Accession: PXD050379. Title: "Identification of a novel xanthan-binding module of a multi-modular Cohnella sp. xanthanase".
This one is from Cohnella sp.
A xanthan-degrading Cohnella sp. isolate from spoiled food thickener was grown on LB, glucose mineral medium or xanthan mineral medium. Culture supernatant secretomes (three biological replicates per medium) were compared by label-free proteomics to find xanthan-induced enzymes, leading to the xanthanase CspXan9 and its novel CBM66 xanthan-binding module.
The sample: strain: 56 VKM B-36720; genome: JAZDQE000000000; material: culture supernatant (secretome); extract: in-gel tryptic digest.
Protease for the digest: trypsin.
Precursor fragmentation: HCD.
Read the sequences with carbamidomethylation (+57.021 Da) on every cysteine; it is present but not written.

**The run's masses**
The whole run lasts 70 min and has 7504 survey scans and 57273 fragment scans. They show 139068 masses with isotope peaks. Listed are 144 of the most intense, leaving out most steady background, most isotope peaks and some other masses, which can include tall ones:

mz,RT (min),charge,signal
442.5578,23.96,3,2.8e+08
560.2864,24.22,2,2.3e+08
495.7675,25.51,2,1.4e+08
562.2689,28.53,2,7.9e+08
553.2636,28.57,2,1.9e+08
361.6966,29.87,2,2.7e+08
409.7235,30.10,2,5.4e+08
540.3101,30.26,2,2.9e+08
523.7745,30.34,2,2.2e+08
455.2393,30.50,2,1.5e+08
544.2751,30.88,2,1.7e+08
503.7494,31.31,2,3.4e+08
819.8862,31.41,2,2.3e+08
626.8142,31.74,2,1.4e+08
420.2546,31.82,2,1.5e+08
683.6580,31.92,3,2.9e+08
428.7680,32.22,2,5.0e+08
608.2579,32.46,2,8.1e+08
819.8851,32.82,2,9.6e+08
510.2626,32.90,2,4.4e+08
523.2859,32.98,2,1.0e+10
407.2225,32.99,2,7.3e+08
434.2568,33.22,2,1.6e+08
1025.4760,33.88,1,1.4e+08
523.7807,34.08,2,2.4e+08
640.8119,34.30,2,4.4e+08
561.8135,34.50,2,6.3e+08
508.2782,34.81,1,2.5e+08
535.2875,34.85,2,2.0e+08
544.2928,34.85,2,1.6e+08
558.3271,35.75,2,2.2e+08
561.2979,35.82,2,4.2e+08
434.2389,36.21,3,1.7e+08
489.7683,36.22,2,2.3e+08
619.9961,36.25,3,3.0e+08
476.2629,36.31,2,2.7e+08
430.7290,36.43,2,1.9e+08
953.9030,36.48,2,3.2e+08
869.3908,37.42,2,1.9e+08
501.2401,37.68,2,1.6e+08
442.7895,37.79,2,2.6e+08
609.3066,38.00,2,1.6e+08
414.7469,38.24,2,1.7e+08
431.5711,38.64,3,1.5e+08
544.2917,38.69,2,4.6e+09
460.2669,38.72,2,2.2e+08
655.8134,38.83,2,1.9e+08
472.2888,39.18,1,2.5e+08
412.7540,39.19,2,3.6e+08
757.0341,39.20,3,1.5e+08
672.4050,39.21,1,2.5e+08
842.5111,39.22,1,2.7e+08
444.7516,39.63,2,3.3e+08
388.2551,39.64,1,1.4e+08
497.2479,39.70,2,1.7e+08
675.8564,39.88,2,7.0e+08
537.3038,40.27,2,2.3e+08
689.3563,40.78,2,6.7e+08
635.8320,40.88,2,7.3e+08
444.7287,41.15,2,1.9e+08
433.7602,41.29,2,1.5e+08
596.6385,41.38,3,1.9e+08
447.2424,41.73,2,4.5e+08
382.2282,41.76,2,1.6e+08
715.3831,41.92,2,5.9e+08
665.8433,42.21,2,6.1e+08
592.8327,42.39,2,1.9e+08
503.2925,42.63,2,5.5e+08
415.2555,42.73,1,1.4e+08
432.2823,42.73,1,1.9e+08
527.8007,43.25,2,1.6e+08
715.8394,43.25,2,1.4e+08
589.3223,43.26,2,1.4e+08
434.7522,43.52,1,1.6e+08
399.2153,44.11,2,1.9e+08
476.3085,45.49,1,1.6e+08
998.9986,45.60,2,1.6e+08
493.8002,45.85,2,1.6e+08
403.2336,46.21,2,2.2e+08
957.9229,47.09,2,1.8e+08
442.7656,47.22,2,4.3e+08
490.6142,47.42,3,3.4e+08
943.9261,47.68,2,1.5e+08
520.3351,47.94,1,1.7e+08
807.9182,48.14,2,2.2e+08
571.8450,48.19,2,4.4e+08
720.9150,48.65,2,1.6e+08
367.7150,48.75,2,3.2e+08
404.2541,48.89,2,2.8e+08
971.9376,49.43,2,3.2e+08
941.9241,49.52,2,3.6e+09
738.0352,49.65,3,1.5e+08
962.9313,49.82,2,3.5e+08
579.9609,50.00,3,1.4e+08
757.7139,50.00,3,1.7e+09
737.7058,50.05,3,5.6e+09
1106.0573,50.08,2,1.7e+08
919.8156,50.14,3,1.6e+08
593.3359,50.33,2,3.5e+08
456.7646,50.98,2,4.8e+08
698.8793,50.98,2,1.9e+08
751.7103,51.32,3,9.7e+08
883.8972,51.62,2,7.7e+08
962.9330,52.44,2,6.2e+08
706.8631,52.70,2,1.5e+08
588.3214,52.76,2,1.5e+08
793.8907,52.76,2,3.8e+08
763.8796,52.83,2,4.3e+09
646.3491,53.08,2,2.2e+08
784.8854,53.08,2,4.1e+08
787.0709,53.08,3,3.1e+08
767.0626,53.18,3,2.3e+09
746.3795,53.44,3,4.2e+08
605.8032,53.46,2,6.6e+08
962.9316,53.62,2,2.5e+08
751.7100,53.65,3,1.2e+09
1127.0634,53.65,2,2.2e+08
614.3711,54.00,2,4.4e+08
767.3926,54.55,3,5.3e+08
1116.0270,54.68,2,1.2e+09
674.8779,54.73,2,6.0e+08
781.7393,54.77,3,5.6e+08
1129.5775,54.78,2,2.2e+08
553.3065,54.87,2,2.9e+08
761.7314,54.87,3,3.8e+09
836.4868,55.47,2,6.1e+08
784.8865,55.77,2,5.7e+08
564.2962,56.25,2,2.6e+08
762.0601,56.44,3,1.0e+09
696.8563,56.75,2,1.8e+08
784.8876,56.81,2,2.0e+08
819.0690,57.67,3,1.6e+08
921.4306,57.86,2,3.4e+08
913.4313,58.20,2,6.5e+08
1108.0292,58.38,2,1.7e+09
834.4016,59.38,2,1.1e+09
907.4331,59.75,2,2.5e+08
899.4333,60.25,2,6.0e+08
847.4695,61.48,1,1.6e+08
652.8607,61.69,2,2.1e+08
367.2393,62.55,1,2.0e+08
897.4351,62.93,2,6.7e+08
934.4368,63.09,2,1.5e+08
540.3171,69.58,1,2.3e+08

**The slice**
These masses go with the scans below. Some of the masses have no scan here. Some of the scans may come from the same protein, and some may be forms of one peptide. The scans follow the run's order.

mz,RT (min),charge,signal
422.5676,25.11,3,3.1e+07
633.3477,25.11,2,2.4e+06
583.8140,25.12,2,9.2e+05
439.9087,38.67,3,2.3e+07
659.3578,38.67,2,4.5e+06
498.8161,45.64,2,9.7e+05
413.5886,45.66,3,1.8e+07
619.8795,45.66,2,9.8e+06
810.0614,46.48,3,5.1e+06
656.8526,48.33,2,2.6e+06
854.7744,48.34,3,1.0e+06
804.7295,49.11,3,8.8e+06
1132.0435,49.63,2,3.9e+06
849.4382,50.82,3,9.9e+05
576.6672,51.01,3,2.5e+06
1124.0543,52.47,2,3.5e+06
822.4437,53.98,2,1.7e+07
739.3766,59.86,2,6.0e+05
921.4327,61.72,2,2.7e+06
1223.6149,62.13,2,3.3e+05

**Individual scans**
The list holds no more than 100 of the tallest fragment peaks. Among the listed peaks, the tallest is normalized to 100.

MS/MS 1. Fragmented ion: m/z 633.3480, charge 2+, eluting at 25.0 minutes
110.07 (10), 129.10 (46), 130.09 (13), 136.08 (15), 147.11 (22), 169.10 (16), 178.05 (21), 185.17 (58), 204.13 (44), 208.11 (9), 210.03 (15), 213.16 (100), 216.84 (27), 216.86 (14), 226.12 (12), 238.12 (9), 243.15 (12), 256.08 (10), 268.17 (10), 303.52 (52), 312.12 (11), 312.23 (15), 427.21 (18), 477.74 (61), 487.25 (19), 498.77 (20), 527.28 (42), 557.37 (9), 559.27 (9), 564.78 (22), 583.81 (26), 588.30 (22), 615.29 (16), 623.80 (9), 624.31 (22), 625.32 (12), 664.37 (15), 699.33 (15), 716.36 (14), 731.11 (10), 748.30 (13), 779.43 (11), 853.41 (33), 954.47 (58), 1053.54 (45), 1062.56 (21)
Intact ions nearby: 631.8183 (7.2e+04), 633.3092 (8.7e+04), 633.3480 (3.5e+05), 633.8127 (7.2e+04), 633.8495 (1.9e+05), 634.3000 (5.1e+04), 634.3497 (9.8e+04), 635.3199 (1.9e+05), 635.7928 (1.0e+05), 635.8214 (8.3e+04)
Possible sequences:
1) VLVTHQTGPEGK 0.99
From: Succinate--CoA ligase [ADP-forming] subunit beta (sucC, A0ABT6THP0, Cohnella hashimotonis)
Annotated peaks: H immonium 110.07 | y1-H2O 129.10 | y1-NH3 130.09 | y1 147.11 | a2 185.17 | y2 204.13 | b2 213.16 | b3 312.23 | y8++ 427.21 | y9++ 477.74 | y5 487.25 | y10++ 527.28 | y11++ 583.81 | y6 588.30 | y7-NH3 699.33 | y7 716.36 | b7 779.43 | y8 853.41 | y9 954.47 | y10 1053.54 | b10 1062.56

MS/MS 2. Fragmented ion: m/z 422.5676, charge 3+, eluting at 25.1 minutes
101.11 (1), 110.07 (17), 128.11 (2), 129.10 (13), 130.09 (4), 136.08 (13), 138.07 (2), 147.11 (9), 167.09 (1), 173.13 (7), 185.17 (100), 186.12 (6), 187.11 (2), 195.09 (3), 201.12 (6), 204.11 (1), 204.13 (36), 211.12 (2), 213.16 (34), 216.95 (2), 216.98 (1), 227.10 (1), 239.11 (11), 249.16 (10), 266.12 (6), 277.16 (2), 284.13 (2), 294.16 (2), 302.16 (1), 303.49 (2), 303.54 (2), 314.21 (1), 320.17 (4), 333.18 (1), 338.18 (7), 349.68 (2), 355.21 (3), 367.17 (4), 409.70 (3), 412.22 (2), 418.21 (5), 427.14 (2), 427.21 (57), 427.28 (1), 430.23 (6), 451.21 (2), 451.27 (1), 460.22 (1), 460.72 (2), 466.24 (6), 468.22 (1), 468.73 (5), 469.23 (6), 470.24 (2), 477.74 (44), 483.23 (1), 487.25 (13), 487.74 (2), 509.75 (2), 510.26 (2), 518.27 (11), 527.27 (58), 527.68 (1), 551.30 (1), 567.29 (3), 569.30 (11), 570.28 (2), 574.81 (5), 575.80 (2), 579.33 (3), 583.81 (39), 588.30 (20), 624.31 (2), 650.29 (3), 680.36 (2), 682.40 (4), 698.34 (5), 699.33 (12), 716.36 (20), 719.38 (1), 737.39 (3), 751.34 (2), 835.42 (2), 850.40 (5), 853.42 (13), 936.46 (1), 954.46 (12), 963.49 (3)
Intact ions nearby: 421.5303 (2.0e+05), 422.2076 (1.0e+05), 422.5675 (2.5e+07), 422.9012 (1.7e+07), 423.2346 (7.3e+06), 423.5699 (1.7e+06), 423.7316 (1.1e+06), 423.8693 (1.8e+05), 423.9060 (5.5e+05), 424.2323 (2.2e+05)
The same neutral mass as scan 1, at another charge and at about the same time. Shared peaks include scan 1's y6, y7, y8, y8++, y9, y9++, y10++ and y11++.
Possible sequences:
1) VLVTHQTGPEGK 0.99
From: Succinate--CoA ligase [ADP-forming] subunit beta (sucC, A0ABT6THP0, Cohnella hashimotonis)
Annotated peaks: K immonium 101.11 | H immonium 110.07 | y1-H2O 129.10 | y1-NH3 130.09 | y1 147.11 | y3++ 167.09 | internal-VT-CO 173.13 | a2 185.17 | y2-H2O 186.12 | y2-NH3 187.11 | internal-VT 201.12 | y2 204.13 | internal-TH-CO 211.12 | b2 213.16 | internal-PE 227.10 | internal-TH 239.11 | internal-HQ 266.12 | internal-GPE 284.13 | internal-LVT 314.21 | internal-VTH-H2O 320.17 | y3 333.18 | internal-VTH 338.18 | y7-H2O++ 349.68 | internal-THQ 367.17 | y4-H2O 412.22 | y8-H2O++ 418.21 | y8++ 427.21 | y4 430.23 | internal-LVTH 451.27 | internal-VTHQ 466.24 | internal-THQT 468.22 | y9-H2O++ 468.73 | y9++ 477.74 | y5 487.25 | y10-H2O++ 518.27 | y10++ 527.27 | y11-H2O++ 574.81 | y11++ 583.81 | y6 588.30 | y7-H2O 698.34 | y7-NH3 699.33 | y7 716.36 | y8 853.42 | y9-H2O 936.46 | y9 954.46

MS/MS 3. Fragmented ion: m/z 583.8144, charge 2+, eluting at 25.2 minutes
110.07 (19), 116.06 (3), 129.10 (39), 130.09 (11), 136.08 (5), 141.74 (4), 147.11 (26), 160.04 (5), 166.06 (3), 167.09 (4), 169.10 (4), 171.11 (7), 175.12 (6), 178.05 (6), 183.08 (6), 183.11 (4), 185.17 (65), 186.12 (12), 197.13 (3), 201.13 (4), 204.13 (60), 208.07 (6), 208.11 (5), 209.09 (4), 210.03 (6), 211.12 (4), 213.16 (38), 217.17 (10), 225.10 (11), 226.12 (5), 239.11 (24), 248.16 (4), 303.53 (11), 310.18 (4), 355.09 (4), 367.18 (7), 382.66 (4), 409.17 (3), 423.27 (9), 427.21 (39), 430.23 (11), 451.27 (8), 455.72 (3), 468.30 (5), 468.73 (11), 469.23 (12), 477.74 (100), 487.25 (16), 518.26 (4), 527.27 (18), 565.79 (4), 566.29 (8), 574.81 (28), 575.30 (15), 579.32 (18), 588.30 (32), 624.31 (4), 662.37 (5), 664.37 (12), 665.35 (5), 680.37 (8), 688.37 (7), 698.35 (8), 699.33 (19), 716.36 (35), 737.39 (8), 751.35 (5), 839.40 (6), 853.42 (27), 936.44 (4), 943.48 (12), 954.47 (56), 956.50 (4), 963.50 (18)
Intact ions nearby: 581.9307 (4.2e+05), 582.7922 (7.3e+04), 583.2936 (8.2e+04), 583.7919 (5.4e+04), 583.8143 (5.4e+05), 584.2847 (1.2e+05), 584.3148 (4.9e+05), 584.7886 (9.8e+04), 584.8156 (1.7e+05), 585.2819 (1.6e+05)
Relative to scan 2, the neutral mass is about 99.07 Da lighter. The two peak together, so the shorter may have broken off the longer in the ion source. Recurring here: scan 2's y5, y6, y7, y8, y8++, y9, y9++ and y10++.
Possible sequences:
1) LVTHQTGPEGK 0.99
From: Succinate--CoA ligase [ADP-forming] subunit beta (sucC, A0ABT6THP0, Cohnella hashimotonis)
Annotated peaks: H immonium 110.07 | y1-H2O 129.10 | y1-NH3 130.09 | y1 147.11 | internal-VT-H2O 183.11 | a2 185.17 | y2-H2O 186.12 | internal-VT 201.13 | y2 204.13 | b2 213.16 | internal-TH 239.11 | internal-THQ 367.18 | a4 423.27 | y8++ 427.21 | y4 430.23 | b4 451.27 | y9-H2O++ 468.73 | y9-H2O++ M+1 469.23 | y9++ 477.74 | y5 487.25 | y10-H2O++ 518.26 | y10++ 527.27 | parent-H2O++ 574.81 | parent-NH3++ 575.30 | b5 579.32 | y6 588.30 | b6-H2O 662.37 | b6 680.37 | y7-H2O 698.35 | y7-NH3 699.33 | y7 716.36 | b7 737.39 | y8 853.42 | y9 954.47 | b9 963.50

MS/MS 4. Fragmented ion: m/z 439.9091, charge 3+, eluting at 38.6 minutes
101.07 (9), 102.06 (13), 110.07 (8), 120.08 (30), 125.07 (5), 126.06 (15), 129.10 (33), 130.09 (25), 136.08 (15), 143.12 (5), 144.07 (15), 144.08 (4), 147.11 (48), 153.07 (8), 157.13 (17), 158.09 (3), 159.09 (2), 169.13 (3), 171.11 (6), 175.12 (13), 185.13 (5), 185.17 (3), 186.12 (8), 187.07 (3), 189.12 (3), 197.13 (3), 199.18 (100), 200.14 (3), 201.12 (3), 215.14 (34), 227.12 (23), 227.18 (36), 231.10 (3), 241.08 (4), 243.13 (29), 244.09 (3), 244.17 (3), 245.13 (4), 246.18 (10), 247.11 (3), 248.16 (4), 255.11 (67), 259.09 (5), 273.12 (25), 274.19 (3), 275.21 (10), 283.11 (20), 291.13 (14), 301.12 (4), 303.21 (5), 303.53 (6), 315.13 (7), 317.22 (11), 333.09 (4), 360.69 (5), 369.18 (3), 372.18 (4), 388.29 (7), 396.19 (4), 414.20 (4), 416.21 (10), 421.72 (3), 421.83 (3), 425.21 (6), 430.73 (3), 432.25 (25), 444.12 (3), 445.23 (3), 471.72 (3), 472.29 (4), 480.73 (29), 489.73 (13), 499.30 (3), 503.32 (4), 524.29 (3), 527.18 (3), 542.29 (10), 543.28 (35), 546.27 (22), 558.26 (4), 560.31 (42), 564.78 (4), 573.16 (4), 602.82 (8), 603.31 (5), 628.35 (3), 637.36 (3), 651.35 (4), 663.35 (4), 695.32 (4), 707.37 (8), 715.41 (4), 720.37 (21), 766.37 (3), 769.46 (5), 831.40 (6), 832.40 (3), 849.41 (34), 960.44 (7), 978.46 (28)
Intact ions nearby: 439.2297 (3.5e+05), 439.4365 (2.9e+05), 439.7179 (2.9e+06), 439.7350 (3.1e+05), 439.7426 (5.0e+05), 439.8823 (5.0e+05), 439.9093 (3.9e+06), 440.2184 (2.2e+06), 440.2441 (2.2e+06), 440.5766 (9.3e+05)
Possible sequences:
1) LLIEEGCDIKK 0.99
From: Succinate--CoA ligase [ADP-forming] subunit beta (sucC, A0ABT6THP0, Cohnella hashimotonis)
Annotated peaks: E immonium 102.06 | y1-H2O 129.10 | y1-NH3 130.09 | y1 147.11 | a2 199.18 | b2 227.18 | y2 275.21 | internal-GCD 333.09 | y6++ 360.69 | internal-IEE 372.18 | y3 388.29 | y7-H2O++ 416.21 | y7++ 425.21 | y8-H2O++ 480.73 | y8++ 489.73 | y4 503.32 | y9++ 546.27 | y10++ 602.82 | b6-H2O 637.36 | y5 663.35 | y6 720.37 | y7-H2O 831.40 | y7-NH3 832.40 | y7 849.41 | y8-H2O 960.44 | y8 978.46

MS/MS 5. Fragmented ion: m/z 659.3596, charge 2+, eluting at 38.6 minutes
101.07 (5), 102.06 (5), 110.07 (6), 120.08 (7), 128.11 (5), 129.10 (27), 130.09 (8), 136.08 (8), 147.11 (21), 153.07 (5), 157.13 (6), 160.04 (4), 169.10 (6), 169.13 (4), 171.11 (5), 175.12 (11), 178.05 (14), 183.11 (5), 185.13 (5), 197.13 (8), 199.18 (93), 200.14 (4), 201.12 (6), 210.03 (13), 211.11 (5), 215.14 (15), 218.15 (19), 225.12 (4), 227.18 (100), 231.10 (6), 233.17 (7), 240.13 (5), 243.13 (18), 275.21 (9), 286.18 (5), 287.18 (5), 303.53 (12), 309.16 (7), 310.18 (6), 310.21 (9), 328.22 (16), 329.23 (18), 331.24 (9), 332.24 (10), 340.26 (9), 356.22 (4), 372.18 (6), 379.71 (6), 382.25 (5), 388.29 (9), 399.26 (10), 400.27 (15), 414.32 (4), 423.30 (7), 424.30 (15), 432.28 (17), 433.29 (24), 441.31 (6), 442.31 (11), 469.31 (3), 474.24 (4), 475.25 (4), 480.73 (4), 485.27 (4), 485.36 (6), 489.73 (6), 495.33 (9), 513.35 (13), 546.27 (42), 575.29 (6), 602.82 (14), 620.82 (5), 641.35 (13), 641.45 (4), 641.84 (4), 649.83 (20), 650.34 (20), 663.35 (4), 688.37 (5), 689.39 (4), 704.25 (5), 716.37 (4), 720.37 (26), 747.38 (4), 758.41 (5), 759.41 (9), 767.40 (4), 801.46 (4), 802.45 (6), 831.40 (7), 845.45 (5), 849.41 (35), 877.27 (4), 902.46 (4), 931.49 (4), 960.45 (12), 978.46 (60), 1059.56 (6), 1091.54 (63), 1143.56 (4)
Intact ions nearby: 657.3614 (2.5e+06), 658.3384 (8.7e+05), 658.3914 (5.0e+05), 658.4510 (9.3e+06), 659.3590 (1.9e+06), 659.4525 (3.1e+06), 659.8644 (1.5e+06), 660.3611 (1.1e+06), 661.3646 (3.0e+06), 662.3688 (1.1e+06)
The same neutral mass as scan 4, in a different charge state and at about the same time. Recurring here: scan 4's y3, y5, y6, y7, y8, y8++, y9++ and y10++.
Possible sequences:
1) LLIEEGCDIKK 0.99
From: Succinate--CoA ligase [ADP-forming] subunit beta (sucC, A0ABT6THP0, Cohnella hashimotonis)
Annotated peaks: E immonium 102.06 | y1-H2O 129.10 | y1-NH3 130.09 | y1 147.11 | a2 199.18 | internal-IE-CO 215.14 | internal-IE-H2O 225.12 | b2 227.18 | internal-IE 243.13 | y2 275.21 | b3 340.26 | internal-LIE 356.22 | internal-IEE 372.18 | y3 388.29 | a4 441.31 | b4 469.31 | y8-H2O++ 480.73 | internal-LIEE 485.27 | y8++ 489.73 | y9++ 546.27 | y10++ 602.82 | y5 663.35 | y6 720.37 | y7-H2O 831.40 | y7 849.41 | y8-H2O 960.45 | y8 978.46 | y9 1091.54

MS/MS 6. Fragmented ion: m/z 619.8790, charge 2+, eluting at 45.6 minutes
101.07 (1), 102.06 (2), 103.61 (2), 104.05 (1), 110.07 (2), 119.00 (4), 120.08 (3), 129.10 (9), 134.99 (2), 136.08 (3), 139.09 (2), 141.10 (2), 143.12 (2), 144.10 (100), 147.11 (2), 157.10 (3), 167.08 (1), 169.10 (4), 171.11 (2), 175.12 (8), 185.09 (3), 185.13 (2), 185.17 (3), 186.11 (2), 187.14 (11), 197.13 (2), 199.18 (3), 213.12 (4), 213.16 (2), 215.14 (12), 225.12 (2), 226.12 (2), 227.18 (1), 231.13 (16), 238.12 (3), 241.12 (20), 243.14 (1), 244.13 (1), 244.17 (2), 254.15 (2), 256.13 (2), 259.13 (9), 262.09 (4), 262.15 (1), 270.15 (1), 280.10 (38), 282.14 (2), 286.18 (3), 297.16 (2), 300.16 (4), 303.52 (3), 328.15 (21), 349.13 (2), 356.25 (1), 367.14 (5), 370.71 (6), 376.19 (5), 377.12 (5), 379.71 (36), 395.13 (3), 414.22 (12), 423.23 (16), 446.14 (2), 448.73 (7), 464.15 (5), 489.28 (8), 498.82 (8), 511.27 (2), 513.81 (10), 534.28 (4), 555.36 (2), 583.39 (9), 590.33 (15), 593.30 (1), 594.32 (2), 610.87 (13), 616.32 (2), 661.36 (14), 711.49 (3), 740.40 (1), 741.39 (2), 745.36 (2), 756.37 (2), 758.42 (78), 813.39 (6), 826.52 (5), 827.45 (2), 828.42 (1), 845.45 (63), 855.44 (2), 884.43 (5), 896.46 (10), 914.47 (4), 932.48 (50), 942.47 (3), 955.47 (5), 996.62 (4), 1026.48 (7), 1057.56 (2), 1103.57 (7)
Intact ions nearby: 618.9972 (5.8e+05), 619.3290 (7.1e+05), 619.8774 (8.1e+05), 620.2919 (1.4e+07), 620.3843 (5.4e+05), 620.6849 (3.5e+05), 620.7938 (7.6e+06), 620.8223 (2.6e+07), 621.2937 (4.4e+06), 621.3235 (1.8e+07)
Possible sequences:
1) ELGLDKPLVVR 0.90
From: Succinate--CoA ligase [ADP-forming] subunit beta (sucC, A0ABT6THP0, Cohnella hashimotonis)
Annotated peaks: a1 102.06 | y1 175.12 | a2 215.14 | b2-H2O 225.12 | b2 243.14 | b3-H2O 282.14 | b3 300.16 | y6++ 356.25 | y9++ 498.82 | y10++ 555.36 | y5 583.39 | parent-H2O++ 610.87 | y6 711.49 | y7 826.52 | y9 996.62

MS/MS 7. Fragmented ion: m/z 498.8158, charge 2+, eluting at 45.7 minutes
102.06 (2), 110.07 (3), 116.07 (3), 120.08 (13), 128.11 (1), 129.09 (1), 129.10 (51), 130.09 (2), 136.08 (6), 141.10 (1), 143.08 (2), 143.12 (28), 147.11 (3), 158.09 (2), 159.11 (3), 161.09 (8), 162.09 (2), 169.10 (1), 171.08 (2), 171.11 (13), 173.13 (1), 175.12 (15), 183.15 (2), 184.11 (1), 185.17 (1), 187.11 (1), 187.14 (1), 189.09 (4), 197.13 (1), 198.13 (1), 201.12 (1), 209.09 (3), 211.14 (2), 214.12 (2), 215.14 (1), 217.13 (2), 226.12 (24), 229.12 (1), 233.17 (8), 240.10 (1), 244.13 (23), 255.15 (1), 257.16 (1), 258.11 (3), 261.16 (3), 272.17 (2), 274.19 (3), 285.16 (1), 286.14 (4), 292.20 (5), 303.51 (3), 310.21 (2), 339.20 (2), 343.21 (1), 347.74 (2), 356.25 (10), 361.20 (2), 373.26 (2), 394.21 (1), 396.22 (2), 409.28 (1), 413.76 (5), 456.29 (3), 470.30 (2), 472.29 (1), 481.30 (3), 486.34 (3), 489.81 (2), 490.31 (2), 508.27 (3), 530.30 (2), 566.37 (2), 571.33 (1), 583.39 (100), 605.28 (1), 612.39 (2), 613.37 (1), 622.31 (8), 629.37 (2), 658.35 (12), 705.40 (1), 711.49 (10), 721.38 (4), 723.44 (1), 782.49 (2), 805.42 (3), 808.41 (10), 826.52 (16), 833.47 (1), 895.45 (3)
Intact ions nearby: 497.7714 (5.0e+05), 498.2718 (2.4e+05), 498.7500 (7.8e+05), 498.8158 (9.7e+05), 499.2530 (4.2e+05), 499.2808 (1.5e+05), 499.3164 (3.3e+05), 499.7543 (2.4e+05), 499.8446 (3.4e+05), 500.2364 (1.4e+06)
Relative to scan 6, the neutral mass is about 242.13 Da lighter. The two peak together, so the shorter may have broken off the longer in the ion source. Recurring here: scan 6's y1, y5, y6, y6++ and y7.
Possible sequences:
1) GLDKPLVVR 0.99
From: Succinate--CoA ligase [ADP-forming] subunit beta (sucC, A0ABT6THP0, Cohnella hashimotonis)
Annotated peaks: a2 143.12 | y1-NH3 158.09 | b2 171.11 | y1 175.12 | internal-PL-CO 183.15 | internal-LD-CO 201.12 | internal-PL 211.14 | internal-LD 229.12 | internal-DK 244.13 | y2-NH3 257.16 | y2 274.19 | b3 286.14 | y5++ 292.20 | internal-PLV 310.21 | y6-NH3++ 347.74 | y6++ 356.25 | y3 373.26 | b4-H2O 396.22 | internal-PLVV 409.28 | y7++ 413.76 | y8++ 470.30 | y4 486.34 | parent-H2O++ 489.81 | parent-H2O++ M+1 490.31 | y5-NH3 566.37 | y5 583.39 | y6 711.49 | b7 723.44 | y7 826.52

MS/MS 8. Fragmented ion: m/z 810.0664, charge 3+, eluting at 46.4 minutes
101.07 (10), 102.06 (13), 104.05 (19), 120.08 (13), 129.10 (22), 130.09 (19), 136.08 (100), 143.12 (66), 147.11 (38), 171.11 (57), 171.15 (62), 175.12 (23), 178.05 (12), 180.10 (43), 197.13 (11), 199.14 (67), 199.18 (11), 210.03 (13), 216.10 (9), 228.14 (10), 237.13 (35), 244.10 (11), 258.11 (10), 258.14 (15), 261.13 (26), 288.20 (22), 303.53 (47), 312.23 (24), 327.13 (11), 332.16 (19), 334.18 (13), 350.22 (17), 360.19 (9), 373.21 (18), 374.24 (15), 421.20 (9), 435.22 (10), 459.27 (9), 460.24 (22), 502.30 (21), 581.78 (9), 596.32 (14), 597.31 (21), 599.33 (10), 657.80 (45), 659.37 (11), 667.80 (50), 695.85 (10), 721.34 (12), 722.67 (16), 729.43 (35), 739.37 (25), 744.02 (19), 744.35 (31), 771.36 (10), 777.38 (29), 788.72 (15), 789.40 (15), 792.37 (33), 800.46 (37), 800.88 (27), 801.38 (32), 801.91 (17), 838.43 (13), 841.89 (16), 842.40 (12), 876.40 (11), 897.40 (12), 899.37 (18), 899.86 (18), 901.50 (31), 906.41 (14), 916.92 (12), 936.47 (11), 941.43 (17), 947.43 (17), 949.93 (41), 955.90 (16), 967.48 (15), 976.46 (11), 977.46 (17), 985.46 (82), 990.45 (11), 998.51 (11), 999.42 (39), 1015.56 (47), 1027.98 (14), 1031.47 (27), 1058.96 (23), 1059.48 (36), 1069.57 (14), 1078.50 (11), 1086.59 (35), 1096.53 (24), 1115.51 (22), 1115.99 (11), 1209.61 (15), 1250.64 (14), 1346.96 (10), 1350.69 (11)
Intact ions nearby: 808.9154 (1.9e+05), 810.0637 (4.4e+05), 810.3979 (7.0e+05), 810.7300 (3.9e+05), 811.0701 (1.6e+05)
Possible sequences:
1) VVLM[Oxidation]ASEEGGTEIEEVAAHSPEK 0.90
From: Succinate--CoA ligase [ADP-forming] subunit beta (sucC, A0ABT6THP0, Cohnella hashimotonis)
Annotated peaks: E immonium 102.06 | M immonium 104.05 | y1-H2O 129.10 | y1-NH3 130.09 | y1 147.11 | a2 171.15 | b2 199.14 | internal-GGT 216.10 | y2-H2O 258.14 | b3 312.23 | internal-LM[Oxidation]A 332.16 | internal-VLM[Oxidation] 360.19 | y3 373.21 | b4 459.27 | y4 460.24 | y5 597.31 | b6-H2O 599.33 | y7 739.37 | y15++ 777.38 | y8 838.43 | y16++ 841.89 | y17-H2O++ 897.40 | y17++ 906.41 | y18-NH3++ 941.43 | y18++ 949.93 | y9 967.48 | y19-H2O++ 976.46 | y19++ 985.46 | y20++ 1058.96 | y10-H2O 1078.50 | y10 1096.53 | y21++ 1115.51 | y11 1209.61

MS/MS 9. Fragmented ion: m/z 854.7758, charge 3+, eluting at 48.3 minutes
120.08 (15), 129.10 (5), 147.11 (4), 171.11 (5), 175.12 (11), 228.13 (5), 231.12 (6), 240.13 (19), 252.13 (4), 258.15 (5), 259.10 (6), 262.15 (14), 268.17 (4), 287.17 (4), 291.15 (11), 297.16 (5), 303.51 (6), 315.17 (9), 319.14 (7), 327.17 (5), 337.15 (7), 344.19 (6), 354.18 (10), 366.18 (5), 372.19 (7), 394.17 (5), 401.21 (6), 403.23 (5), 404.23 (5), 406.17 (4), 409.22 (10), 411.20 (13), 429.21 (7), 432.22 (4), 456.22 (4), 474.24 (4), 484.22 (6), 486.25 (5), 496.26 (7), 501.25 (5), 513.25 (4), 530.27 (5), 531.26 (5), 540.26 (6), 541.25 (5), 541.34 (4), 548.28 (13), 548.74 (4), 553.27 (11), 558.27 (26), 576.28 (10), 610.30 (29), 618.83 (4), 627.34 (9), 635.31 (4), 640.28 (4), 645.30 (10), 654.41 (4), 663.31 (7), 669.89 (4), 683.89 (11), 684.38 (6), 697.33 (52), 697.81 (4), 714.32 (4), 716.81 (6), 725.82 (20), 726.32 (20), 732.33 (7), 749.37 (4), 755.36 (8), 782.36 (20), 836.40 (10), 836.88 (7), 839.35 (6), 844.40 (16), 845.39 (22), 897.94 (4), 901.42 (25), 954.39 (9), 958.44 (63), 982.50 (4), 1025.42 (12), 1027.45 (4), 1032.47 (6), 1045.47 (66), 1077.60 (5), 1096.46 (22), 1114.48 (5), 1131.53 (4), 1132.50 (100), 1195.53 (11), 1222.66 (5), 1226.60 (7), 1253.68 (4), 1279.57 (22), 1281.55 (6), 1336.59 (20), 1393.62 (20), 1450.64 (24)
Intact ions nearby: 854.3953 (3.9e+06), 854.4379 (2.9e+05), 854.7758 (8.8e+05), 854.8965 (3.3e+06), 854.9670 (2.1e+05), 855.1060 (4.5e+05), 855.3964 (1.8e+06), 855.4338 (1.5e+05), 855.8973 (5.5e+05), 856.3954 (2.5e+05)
Possible sequences:
1) LGKEILNNSGLNIVAADSM[Oxidation]SDGAQK at M+1 0.90
From: Succinate--CoA ligase [ADP-forming] subunit beta (sucC, A0ABT6THP0, Cohnella hashimotonis)
Annotated peaks: y1-H2O 129.10 | y1 147.11 | b2 171.11 | y2-NH3 258.15 | y4 403.23 | b5 541.34 | y11++ 548.74 | b12-NH3++ 618.83 | b12++ 627.34 | b6 654.41 | b13++ 683.89 | y8 839.35 | y9 954.39 | y10 1025.42 | y11-CH4SO 1032.47 | y11 1096.46 | y12-CH4SO 1131.53 | y12 1195.53 | b12 1253.68

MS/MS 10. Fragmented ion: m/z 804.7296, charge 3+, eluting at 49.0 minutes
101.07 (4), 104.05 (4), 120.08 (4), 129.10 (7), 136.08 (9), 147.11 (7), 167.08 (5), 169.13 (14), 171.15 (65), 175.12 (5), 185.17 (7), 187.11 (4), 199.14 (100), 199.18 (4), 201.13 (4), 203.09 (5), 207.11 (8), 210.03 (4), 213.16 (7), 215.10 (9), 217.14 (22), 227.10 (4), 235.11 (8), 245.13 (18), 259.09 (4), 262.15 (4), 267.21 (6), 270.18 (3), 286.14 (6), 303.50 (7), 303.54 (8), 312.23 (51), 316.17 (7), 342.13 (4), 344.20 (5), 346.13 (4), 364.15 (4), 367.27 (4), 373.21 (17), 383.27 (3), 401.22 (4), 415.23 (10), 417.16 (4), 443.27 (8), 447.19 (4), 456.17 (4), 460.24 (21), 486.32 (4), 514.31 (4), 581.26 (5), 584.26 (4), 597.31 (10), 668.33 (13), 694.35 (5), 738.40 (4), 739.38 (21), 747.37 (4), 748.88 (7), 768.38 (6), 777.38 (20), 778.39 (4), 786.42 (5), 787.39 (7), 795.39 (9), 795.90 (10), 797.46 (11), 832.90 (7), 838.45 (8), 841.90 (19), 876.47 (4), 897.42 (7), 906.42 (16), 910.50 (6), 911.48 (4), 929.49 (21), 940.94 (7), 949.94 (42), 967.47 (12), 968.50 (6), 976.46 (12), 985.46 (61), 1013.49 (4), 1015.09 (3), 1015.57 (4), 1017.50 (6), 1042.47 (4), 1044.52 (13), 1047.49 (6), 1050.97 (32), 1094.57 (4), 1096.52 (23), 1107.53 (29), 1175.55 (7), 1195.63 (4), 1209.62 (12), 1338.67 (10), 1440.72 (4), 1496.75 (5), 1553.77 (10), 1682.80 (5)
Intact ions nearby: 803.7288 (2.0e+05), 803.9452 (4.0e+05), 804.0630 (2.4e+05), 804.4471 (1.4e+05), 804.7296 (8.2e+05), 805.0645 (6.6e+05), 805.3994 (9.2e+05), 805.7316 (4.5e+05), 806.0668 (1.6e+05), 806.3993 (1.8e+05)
Compared with scan 8, the neutral mass is about 16.01 Da lighter. The peaks in common include scan 8's y9, y10, y11, y15++, y16++, y17++, y18++ and y19++. Moved by the same mass, divided by the ion's charge: that scan's y20++ to 1050.97, y21++ to 1107.53.
Possible sequences:
1) VVLMASEEGGTEIEEVAAHSPEK 0.99
From: Succinate--CoA ligase [ADP-forming] subunit beta (sucC, A0ABT6THP0, Cohnella hashimotonis)
Annotated peaks: M immonium 104.05 | y1-H2O 129.10 | y1 147.11 | a2 171.15 | internal-VL-CO 185.17 | y3++ 187.11 | b2 199.14 | internal-MA 203.09 | internal-VL 213.16 | internal-LM-CO 217.14 | internal-PE 227.10 | internal-LM 245.13 | internal-EE 259.09 | b3 312.23 | internal-LMA 316.17 | internal-VLM 344.20 | internal-SEE 346.13 | y3 373.21 | internal-ASEE 417.16 | b4 443.27 | y4 460.24 | a5 486.32 | b5 514.31 | y5 597.31 | y6 668.33 | y7 739.38 | y14++ 748.88 | y15-H2O++ 768.38 | y15++ 777.38 | y16-H2O++ 832.90 | y8 838.45 | y16++ 841.90 | y17-H2O++ 897.42 | y17++ 906.42 | y18-H2O++ 940.94 | y18++ 949.94 | y9 967.47 | y19-H2O++ 976.46 | y19++ 985.46 | y20-NH3++ 1042.47 | y20++ 1050.97 | y10 1096.52 | y21++ 1107.53 | y11 1209.62 | y12 1338.67 | y14 1496.75 | y15 1553.77 | y16 1682.80

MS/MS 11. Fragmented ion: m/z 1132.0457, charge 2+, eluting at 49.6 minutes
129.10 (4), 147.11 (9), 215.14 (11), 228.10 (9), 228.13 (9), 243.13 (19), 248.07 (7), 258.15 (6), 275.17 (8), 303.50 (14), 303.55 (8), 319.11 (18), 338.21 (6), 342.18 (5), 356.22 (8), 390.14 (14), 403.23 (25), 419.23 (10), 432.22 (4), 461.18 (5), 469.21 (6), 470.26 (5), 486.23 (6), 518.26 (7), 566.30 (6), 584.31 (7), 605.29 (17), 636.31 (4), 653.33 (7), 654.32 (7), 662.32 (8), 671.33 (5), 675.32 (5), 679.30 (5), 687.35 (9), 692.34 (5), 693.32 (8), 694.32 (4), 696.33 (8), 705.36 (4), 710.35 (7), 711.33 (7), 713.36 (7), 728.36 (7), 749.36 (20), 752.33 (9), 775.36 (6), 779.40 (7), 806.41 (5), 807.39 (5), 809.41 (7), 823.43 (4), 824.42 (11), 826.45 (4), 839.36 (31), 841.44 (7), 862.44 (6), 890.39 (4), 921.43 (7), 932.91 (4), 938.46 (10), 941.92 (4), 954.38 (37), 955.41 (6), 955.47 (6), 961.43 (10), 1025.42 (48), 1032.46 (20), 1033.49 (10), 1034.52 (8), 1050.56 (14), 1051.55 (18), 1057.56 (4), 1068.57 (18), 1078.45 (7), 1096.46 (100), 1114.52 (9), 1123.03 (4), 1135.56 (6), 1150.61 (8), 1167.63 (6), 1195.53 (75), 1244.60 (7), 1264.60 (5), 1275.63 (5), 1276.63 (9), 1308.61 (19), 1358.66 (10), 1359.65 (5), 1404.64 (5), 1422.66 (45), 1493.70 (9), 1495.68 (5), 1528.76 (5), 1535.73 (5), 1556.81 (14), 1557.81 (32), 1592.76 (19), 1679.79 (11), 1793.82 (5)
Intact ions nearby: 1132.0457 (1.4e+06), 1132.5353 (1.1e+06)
Possible sequences:
1) EILNNSGLNIVAADSM[Oxidation]SDGAQK 0.99
From: Succinate--CoA ligase [ADP-forming] subunit beta (sucC, A0ABT6THP0, Cohnella hashimotonis)
Annotated peaks: y1-H2O 129.10 | y1 147.11 | a2 215.14 | internal-LN 228.13 | b2 243.13 | y2-NH3 258.15 | y2 275.17 | b3-H2O 338.21 | internal-LNN 342.18 | b3 356.22 | y4 403.23 | b4 470.26 | y5 518.26 | b5-H2O 566.30 | b5 584.31 | y6 605.29 | b6-H2O 653.33 | b6-NH3 654.32 | b6 671.33 | b7-H2O 710.35 | b7-NH3 711.33 | b7 728.36 | y7 752.33 | y8-CH4SO 775.36 | b8-H2O 823.43 | b8-NH3 824.42 | y8 839.36 | b8 841.44 | y9-CH4SO 890.39 | b9-NH3 938.46 | y9 954.38 | b9 955.47 | y10-CH4SO 961.43 | y10 1025.42 | y11-CH4SO 1032.46 | b10-H2O 1050.56 | b10-NH3 1051.55 | b10 1068.57 | y11-H2O 1078.45 | y11 1096.46 | parent-H2O++ 1123.03 | b11-NH3 1150.61 | b11 1167.63 | y12 1195.53 | y13 1308.61 | y14-CH4SO 1358.66 | y14-H2O 1404.64 | y14 1422.66 | y16-CH4SO 1528.76 | y15 1535.73 | y16 1592.76 | y17 1679.79 | y18 1793.82

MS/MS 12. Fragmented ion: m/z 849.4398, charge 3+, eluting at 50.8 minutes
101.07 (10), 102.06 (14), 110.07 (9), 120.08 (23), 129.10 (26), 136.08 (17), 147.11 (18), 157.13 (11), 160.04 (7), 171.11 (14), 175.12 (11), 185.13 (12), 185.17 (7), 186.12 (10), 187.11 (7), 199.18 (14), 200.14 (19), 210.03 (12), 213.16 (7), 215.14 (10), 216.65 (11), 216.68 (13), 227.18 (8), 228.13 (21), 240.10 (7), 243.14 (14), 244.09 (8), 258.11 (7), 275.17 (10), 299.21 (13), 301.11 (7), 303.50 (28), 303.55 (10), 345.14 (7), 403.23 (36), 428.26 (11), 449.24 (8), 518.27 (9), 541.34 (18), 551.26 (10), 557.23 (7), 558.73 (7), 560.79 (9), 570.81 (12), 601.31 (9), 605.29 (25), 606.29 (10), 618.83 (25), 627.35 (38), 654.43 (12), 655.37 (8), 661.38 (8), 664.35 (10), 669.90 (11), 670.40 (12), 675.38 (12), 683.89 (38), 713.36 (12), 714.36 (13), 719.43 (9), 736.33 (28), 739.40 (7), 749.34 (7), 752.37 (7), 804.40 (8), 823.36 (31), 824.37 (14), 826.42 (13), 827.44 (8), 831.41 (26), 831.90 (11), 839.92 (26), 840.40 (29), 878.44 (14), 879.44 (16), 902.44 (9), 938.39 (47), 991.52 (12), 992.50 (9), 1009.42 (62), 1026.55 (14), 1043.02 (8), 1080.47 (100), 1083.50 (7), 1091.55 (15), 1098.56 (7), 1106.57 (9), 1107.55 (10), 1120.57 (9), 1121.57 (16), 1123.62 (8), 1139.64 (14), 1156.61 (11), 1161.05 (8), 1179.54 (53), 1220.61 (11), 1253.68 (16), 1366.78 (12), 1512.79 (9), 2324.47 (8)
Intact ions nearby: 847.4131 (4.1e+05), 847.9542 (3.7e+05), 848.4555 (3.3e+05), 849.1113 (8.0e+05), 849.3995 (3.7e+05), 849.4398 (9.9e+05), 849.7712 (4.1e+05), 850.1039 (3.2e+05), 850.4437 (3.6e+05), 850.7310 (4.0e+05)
Possible sequences:
1) LGKEILNNSGLNIVAADSMSDGAQK at M+1 0.99
From: Succinate--CoA ligase [ADP-forming] subunit beta (sucC, A0ABT6THP0, Cohnella hashimotonis)
Annotated peaks: Q immonium 101.07 | E immonium 102.06 | y1-H2O 129.10 | y1 147.11 | b2 171.11 | internal-IV-CO 185.17 | internal-GK 186.12 | internal-IL-CO 199.18 | internal-LN-CO 200.14 | internal-IV 213.16 | internal-EI-CO 215.14 | internal-IL 227.18 | internal-LN 228.13 | internal-EI 243.14 | internal-DGA 244.09 | internal-AAD 258.11 | y2 275.17 | b3 299.21 | internal-AADS 345.14 | y4 403.23 | b4 428.26 | y5 518.27 | b5 541.34 | y6 605.29 | b12-NH3++ 618.83 | b12++ 627.35 | b6 654.43 | b13-NH3++ 675.38 | b13++ 683.89 | y7 736.33 | y8 823.36 | y9 938.39 | y10 1009.42 | b10 1026.55 | y11 1080.47 | b22-H2O++ 1091.55 | b11 1139.64 | y12 1179.54 | b12 1253.68 | b13 1366.78

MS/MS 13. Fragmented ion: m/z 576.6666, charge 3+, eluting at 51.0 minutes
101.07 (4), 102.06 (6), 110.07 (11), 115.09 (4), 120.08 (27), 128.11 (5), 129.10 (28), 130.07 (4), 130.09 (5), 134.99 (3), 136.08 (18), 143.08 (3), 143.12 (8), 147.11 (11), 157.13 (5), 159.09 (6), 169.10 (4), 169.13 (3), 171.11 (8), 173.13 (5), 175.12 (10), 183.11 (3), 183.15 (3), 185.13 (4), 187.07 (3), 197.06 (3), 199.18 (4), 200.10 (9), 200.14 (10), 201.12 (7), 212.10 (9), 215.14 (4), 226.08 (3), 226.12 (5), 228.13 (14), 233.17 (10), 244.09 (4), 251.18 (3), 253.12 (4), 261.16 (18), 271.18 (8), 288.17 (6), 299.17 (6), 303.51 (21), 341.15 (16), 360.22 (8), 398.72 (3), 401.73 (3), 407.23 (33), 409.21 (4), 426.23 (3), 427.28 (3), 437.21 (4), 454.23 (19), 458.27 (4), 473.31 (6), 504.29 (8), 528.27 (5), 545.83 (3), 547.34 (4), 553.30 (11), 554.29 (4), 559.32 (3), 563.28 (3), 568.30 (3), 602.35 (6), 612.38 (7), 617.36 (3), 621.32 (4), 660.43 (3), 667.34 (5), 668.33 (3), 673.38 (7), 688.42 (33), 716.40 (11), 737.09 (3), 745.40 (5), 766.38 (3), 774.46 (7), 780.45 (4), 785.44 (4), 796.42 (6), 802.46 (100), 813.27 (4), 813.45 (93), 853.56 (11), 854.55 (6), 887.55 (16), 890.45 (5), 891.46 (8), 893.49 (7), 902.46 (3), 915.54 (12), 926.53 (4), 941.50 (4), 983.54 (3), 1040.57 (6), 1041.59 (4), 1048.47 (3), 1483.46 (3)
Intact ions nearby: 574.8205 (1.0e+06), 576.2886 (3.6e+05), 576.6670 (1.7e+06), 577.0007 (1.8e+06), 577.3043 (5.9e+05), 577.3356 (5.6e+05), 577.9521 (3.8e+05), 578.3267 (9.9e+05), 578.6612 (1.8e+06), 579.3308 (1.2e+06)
Possible sequences:
1) RIAYAINIPNELVNK 0.99
From: Succinate--CoA ligase [ADP-forming] subunit beta (sucC, A0ABT6THP0, Cohnella hashimotonis)
Annotated peaks: E immonium 102.06 | y1-H2O 129.10 | y1-NH3 130.09 | Y immonium 136.08 | y1 147.11 | internal-IA-CO 157.13 | internal-IA 185.13 | internal-IN-CO 200.14 | internal-PN 212.10 | internal-NE-H2O 226.08 | internal-IN 228.13 | internal-NE 244.09 | y2 261.16 | b5++ 288.17 | internal-AIN 299.17 | internal-PNE 341.15 | y3 360.22 | y7-NH3++ 398.72 | b7++ 401.73 | y7++ 407.23 | internal-IPNE 454.23 | b8++ 458.27 | y4 473.31 | b4 504.29 | internal-PNELV 553.30 | y5 602.35 | internal-PNELVN 667.34 | b6 688.42 | y6 716.40 | a7 774.46 | y7-NH3 796.42 | b7 802.46 | y7 813.45 | a8 887.55 | b8 915.54 | y8 926.53 | y9 1040.57

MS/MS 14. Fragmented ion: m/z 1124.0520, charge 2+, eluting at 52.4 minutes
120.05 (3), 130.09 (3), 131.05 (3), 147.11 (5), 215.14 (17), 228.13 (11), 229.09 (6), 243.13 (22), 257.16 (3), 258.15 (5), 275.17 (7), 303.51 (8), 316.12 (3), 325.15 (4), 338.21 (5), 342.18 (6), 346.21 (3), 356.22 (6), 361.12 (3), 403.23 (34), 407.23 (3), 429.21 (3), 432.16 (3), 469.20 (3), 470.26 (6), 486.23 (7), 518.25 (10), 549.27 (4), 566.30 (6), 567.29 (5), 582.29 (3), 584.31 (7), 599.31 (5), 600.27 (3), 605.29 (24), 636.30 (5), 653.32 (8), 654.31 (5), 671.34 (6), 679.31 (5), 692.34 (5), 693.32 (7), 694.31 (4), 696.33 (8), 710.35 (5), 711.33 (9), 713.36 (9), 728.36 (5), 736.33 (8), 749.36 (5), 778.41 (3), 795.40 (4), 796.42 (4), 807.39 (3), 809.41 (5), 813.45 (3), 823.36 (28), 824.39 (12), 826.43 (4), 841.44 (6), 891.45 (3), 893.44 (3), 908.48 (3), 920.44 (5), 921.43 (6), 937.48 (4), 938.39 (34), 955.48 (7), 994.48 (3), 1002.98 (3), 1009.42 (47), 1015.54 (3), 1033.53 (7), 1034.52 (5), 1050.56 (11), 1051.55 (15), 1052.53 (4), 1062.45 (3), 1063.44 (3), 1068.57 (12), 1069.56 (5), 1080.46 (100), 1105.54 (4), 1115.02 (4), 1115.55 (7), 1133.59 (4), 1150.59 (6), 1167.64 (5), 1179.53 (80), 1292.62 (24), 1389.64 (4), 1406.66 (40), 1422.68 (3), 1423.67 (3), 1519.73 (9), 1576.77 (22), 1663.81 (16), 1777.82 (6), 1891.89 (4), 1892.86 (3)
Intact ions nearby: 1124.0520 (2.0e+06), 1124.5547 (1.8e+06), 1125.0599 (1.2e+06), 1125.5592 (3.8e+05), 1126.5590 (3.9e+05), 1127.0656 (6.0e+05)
Relative to scan 11, the neutral mass is about 15.99 Da lighter. Recurring here: that scan's b9, b10, b11, y1, y2, y4, y5 and y6. Shifted by that mass: that scan's y7 to 736.33, y8 to 823.36, y9 to 938.39, y10 to 1009.42, y11 to 1080.46.
Possible sequences:
1) EILNNSGLNIVAADSMSDGAQK 0.99
From: Succinate--CoA ligase [ADP-forming] subunit beta (sucC, A0ABT6THP0, Cohnella hashimotonis)
Annotated peaks: y1-NH3 130.09 | y1 147.11 | a2 215.14 | internal-LN 228.13 | internal-NN 229.09 | b2 243.13 | y2-H2O 257.16 | y2-NH3 258.15 | y2 275.17 | internal-NNS 316.12 | b3-H2O 338.21 | internal-LNN 342.18 | y3 346.21 | b3 356.22 | y4 403.23 | internal-LNNS 429.21 | b4 470.26 | y5 518.25 | b5-H2O 566.30 | b5-NH3 567.29 | b5 584.31 | y6 605.29 | b6-H2O 653.32 | b6-NH3 654.31 | b6 671.34 | b7-H2O 710.35 | b7-NH3 711.33 | b7 728.36 | y7 736.33 | a8 813.45 | y8 823.36 | b8 841.44 | b9-H2O 937.48 | y9 938.39 | b9 955.48 | y20-NH3++ 994.48 | y20++ 1002.98 | y10 1009.42 | b10-H2O 1050.56 | b10-NH3 1051.55 | y11-H2O 1062.45 | y11-NH3 1063.44 | b10 1068.57 | y11 1080.46 | parent-NH3++ 1115.55 | b11 1167.64 | y12 1179.53 | y13 1292.62 | y14-NH3 1389.64 | y14 1406.66 | y15 1519.73 | y16 1576.77 | y17 1663.81 | y18 1777.82 | y19 1891.89

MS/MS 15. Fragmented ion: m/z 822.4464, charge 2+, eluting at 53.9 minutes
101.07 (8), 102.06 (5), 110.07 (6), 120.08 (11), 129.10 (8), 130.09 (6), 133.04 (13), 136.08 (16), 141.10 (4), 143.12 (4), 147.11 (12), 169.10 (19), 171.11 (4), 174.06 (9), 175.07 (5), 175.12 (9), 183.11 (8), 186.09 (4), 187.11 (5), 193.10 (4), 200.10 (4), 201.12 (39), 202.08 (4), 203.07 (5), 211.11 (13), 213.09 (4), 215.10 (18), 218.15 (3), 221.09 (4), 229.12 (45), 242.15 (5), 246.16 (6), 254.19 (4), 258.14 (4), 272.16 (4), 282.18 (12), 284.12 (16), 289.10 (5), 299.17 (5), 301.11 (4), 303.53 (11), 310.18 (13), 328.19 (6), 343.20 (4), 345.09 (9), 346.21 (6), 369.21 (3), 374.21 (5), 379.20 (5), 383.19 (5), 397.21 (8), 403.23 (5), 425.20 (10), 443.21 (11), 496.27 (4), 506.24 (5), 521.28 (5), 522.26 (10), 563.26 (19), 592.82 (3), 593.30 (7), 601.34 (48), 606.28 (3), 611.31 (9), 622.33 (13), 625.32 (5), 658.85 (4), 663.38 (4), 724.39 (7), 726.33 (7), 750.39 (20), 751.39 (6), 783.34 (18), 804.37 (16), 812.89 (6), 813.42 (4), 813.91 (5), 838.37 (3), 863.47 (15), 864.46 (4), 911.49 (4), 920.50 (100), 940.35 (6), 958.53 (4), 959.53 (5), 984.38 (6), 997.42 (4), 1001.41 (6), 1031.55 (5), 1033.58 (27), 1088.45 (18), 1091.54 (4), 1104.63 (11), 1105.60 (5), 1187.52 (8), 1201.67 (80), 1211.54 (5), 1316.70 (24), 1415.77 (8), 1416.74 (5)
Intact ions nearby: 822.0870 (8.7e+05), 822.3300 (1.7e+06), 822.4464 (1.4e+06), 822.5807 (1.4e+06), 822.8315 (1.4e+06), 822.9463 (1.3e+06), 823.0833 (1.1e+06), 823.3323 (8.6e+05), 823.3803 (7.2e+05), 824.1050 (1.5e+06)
Possible sequences:
1) EVVDPAIGLQTFQAR 0.99
From: Succinate--CoA ligase [ADP-forming] subunit beta (sucC, A0ABT6THP0, Cohnella hashimotonis)
Annotated peaks: Q immonium 101.07 | a1 102.06 | F immonium 120.08 | internal-PA-CO 141.10 | internal-IG-CO 143.12 | internal-PA 169.10 | internal-IG 171.11 | y1 175.12 | internal-VD-CO 187.11 | internal-QA 200.10 | a2 201.12 | b2-H2O 211.11 | internal-DP 213.09 | internal-VD 215.10 | b2 229.12 | internal-LQ 242.15 | y2 246.16 | internal-PAI 282.18 | internal-DPA 284.12 | internal-GLQ 299.17 | b3-H2O 310.18 | b3 328.19 | internal-LQT 343.20 | y3 374.21 | internal-VDPA 383.19 | internal-DPAI 397.21 | b4-H2O 425.20 | b4 443.21 | y4 521.28 | b5-H2O 522.26 | y11-NH3++ 592.82 | b6-H2O 593.30 | y11++ 601.34 | b6 611.31 | y5 622.33 | y12++ 658.85 | b7 724.39 | y6 750.39 | y7 863.47 | y8 920.50 | y9 1033.58 | y10 1104.63 | b11-H2O 1105.60 | y11 1201.67 | y12 1316.70 | y13 1415.77

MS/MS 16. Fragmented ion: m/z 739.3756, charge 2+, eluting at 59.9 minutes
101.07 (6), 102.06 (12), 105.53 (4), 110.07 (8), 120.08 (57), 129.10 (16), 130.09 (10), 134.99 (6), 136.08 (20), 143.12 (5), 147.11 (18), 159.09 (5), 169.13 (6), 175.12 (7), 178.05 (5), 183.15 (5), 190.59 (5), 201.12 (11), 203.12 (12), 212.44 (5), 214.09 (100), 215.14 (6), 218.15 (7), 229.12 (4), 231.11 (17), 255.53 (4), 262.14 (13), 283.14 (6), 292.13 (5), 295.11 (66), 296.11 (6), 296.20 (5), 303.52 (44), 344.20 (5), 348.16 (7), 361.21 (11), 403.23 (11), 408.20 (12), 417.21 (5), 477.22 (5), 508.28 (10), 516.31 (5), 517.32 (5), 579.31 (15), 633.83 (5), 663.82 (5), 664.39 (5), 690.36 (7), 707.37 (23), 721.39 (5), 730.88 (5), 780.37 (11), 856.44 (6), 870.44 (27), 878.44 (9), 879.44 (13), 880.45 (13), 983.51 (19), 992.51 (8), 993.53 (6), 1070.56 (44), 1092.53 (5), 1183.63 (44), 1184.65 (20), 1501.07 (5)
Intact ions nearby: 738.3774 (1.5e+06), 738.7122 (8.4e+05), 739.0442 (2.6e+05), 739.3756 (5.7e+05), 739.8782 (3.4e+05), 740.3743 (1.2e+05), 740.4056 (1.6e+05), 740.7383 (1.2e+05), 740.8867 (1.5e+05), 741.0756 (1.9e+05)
Possible sequences:
1) FM[Oxidation]LSLYQAFVDK 0.99
From: Succinate--CoA ligase [ADP-forming] subunit beta (sucC, A0ABT6THP0, Cohnella hashimotonis)
Annotated peaks: Q immonium 101.07 | F immonium 120.08 | y1-H2O 129.10 | y1-NH3 130.09 | Y immonium 136.08 | y1 147.11 | internal-LS 201.12 | b2-CH4SO 231.11 | y2 262.14 | internal-YQ 292.13 | b2 295.11 | b3-CH4SO 344.20 | internal-M[Oxidation]LS 348.16 | y3 361.21 | b3 408.20 | b4-H2O 477.22 | y4 508.28 | y5 579.31 | y6 707.37 | y7 870.44 | y8 983.51 | y9 1070.56 | y10 1183.63

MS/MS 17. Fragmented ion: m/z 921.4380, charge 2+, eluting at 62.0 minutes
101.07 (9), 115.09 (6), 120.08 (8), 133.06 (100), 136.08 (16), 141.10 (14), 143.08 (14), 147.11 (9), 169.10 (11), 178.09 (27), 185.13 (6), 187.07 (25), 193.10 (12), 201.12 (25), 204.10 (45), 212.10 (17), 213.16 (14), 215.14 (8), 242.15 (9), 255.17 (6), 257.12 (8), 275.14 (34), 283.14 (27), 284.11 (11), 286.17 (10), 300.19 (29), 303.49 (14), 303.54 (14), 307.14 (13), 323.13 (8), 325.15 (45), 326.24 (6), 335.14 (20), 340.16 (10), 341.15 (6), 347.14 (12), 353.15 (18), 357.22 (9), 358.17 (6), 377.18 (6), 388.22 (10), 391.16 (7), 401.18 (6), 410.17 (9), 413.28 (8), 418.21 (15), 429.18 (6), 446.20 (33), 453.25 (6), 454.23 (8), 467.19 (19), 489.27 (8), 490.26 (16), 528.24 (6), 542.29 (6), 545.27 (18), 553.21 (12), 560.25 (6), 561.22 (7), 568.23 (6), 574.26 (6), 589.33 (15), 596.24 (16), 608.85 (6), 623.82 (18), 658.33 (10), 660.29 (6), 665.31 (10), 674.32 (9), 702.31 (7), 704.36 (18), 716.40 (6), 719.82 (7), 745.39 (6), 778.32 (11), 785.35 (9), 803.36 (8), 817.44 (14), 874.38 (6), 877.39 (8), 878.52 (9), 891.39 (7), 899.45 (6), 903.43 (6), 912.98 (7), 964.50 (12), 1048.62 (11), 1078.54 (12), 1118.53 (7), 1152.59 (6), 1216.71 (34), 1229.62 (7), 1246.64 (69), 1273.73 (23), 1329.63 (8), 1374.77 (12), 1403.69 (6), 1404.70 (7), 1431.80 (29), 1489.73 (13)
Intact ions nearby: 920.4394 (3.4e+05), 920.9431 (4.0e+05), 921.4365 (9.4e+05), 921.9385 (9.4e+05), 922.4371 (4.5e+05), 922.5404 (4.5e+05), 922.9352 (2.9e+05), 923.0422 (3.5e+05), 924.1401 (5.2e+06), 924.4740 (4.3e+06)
Possible sequences:
1) [Acetyl]-YFGGEPANFLDVGGGATK 0.85
2) anything else 0.15
From: Succinate--CoA ligase [ADP-forming] subunit beta (sucC, A0ABT6THP0, Cohnella hashimotonis)
Annotated peaks: F immonium 120.08 | Y immonium 136.08 | y1 147.11 | a1 178.09 | internal-PAN 283.14 | a2 325.15 | b2-H2O 335.14 | internal-GGEP 341.15 | b2 353.15 | internal-FGGE 391.16 | b3 410.17 | b4 467.19 | y6 490.26 | y7 589.33 | b5 596.24 | y13++ 623.82 | y8 704.36 | y9 817.44 | y10 964.50 | y11 1078.54 | y13-NH3 1229.62 | y13 1246.64 | y16 1489.73

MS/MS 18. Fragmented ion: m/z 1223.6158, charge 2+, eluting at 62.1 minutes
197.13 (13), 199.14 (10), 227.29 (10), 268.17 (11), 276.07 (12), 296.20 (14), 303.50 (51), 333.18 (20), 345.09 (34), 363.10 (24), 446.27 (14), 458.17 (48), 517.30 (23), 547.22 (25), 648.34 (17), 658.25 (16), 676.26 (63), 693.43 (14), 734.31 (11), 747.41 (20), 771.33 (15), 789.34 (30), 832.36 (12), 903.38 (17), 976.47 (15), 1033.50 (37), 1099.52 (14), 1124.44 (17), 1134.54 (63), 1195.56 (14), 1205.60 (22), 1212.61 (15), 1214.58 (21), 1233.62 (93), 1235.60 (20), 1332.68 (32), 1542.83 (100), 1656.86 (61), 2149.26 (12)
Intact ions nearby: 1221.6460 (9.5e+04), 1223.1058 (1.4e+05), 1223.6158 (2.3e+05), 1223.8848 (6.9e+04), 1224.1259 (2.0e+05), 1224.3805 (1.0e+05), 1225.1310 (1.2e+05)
Possible sequences:
1) DCSIAEINPLVVTGGGDVMALDAK at M+1 0.99
From: a variant or close relative of Succinate--CoA ligase [ADP-forming] subunit beta (sucC, A0ABT6THP0, Cohnella hashimotonis)
Annotated peaks: internal-VV 199.14 | b2 276.07 | y3 333.18 | b3-H2O 345.09 | b3 363.10 | y4 446.27 | b4-H2O 458.17 | y5 517.30 | b5 547.22 | y6 648.34 | b6-H2O 658.25 | b6 676.26 | y7 747.41 | b7-H2O 771.33 | b7 789.34 | b8 903.38 | y10 976.47 | y11 1033.50 | y12 1134.54 | b11-NH3 1195.56 | b11 1212.61 | parent-NH3++ 1214.58 | y13 1233.62 | y14 1332.68 | y16 1542.83 | y17 1656.86

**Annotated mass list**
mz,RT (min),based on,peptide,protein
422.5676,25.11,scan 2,VLVTHQTGPEGK,sucC
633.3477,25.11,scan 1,VLVTHQTGPEGK,sucC
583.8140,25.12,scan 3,LVTHQTGPEGK,sucC
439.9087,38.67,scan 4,LLIEEGCDIKK,sucC
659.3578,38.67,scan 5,LLIEEGCDIKK,sucC
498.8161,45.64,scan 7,GLDKPLVVR,sucC
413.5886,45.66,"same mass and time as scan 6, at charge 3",ELGLDKPLVVR,sucC
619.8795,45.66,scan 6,ELGLDKPLVVR,sucC
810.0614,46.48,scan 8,VVLM[Oxidation]ASEEGGTEIEEVAAHSPEK,sucC
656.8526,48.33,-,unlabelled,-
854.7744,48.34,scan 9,LGKEILNNSGLNIVAADSM[Oxidation]SDGAQK at M+1,sucC
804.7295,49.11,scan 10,VVLMASEEGGTEIEEVAAHSPEK,sucC
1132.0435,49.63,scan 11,EILNNSGLNIVAADSM[Oxidation]SDGAQK,sucC
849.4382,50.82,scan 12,LGKEILNNSGLNIVAADSMSDGAQK at M+1,sucC
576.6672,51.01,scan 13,RIAYAINIPNELVNK,sucC
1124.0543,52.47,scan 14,EILNNSGLNIVAADSMSDGAQK,sucC
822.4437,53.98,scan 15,EVVDPAIGLQTFQAR,sucC
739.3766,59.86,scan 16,FM[Oxidation]LSLYQAFVDK,sucC
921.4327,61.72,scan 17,[Acetyl]-YFGGEPANFLDVGGGATK,sucC
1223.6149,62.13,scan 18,DCSIAEINPLVVTGGGDVMALDAK at M+1,a variant or close relative of sucC

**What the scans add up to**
- Scans 1, 2, 3, 4, 5, 6, 7, 8, 9, 10, 11, 12, 13, 14, 15, 16, 17 and 18: 13 peptides of Succinate--CoA ligase [ADP-forming] subunit beta (sucC, A0ABT6THP0, Cohnella hashimotonis) or of its close relatives.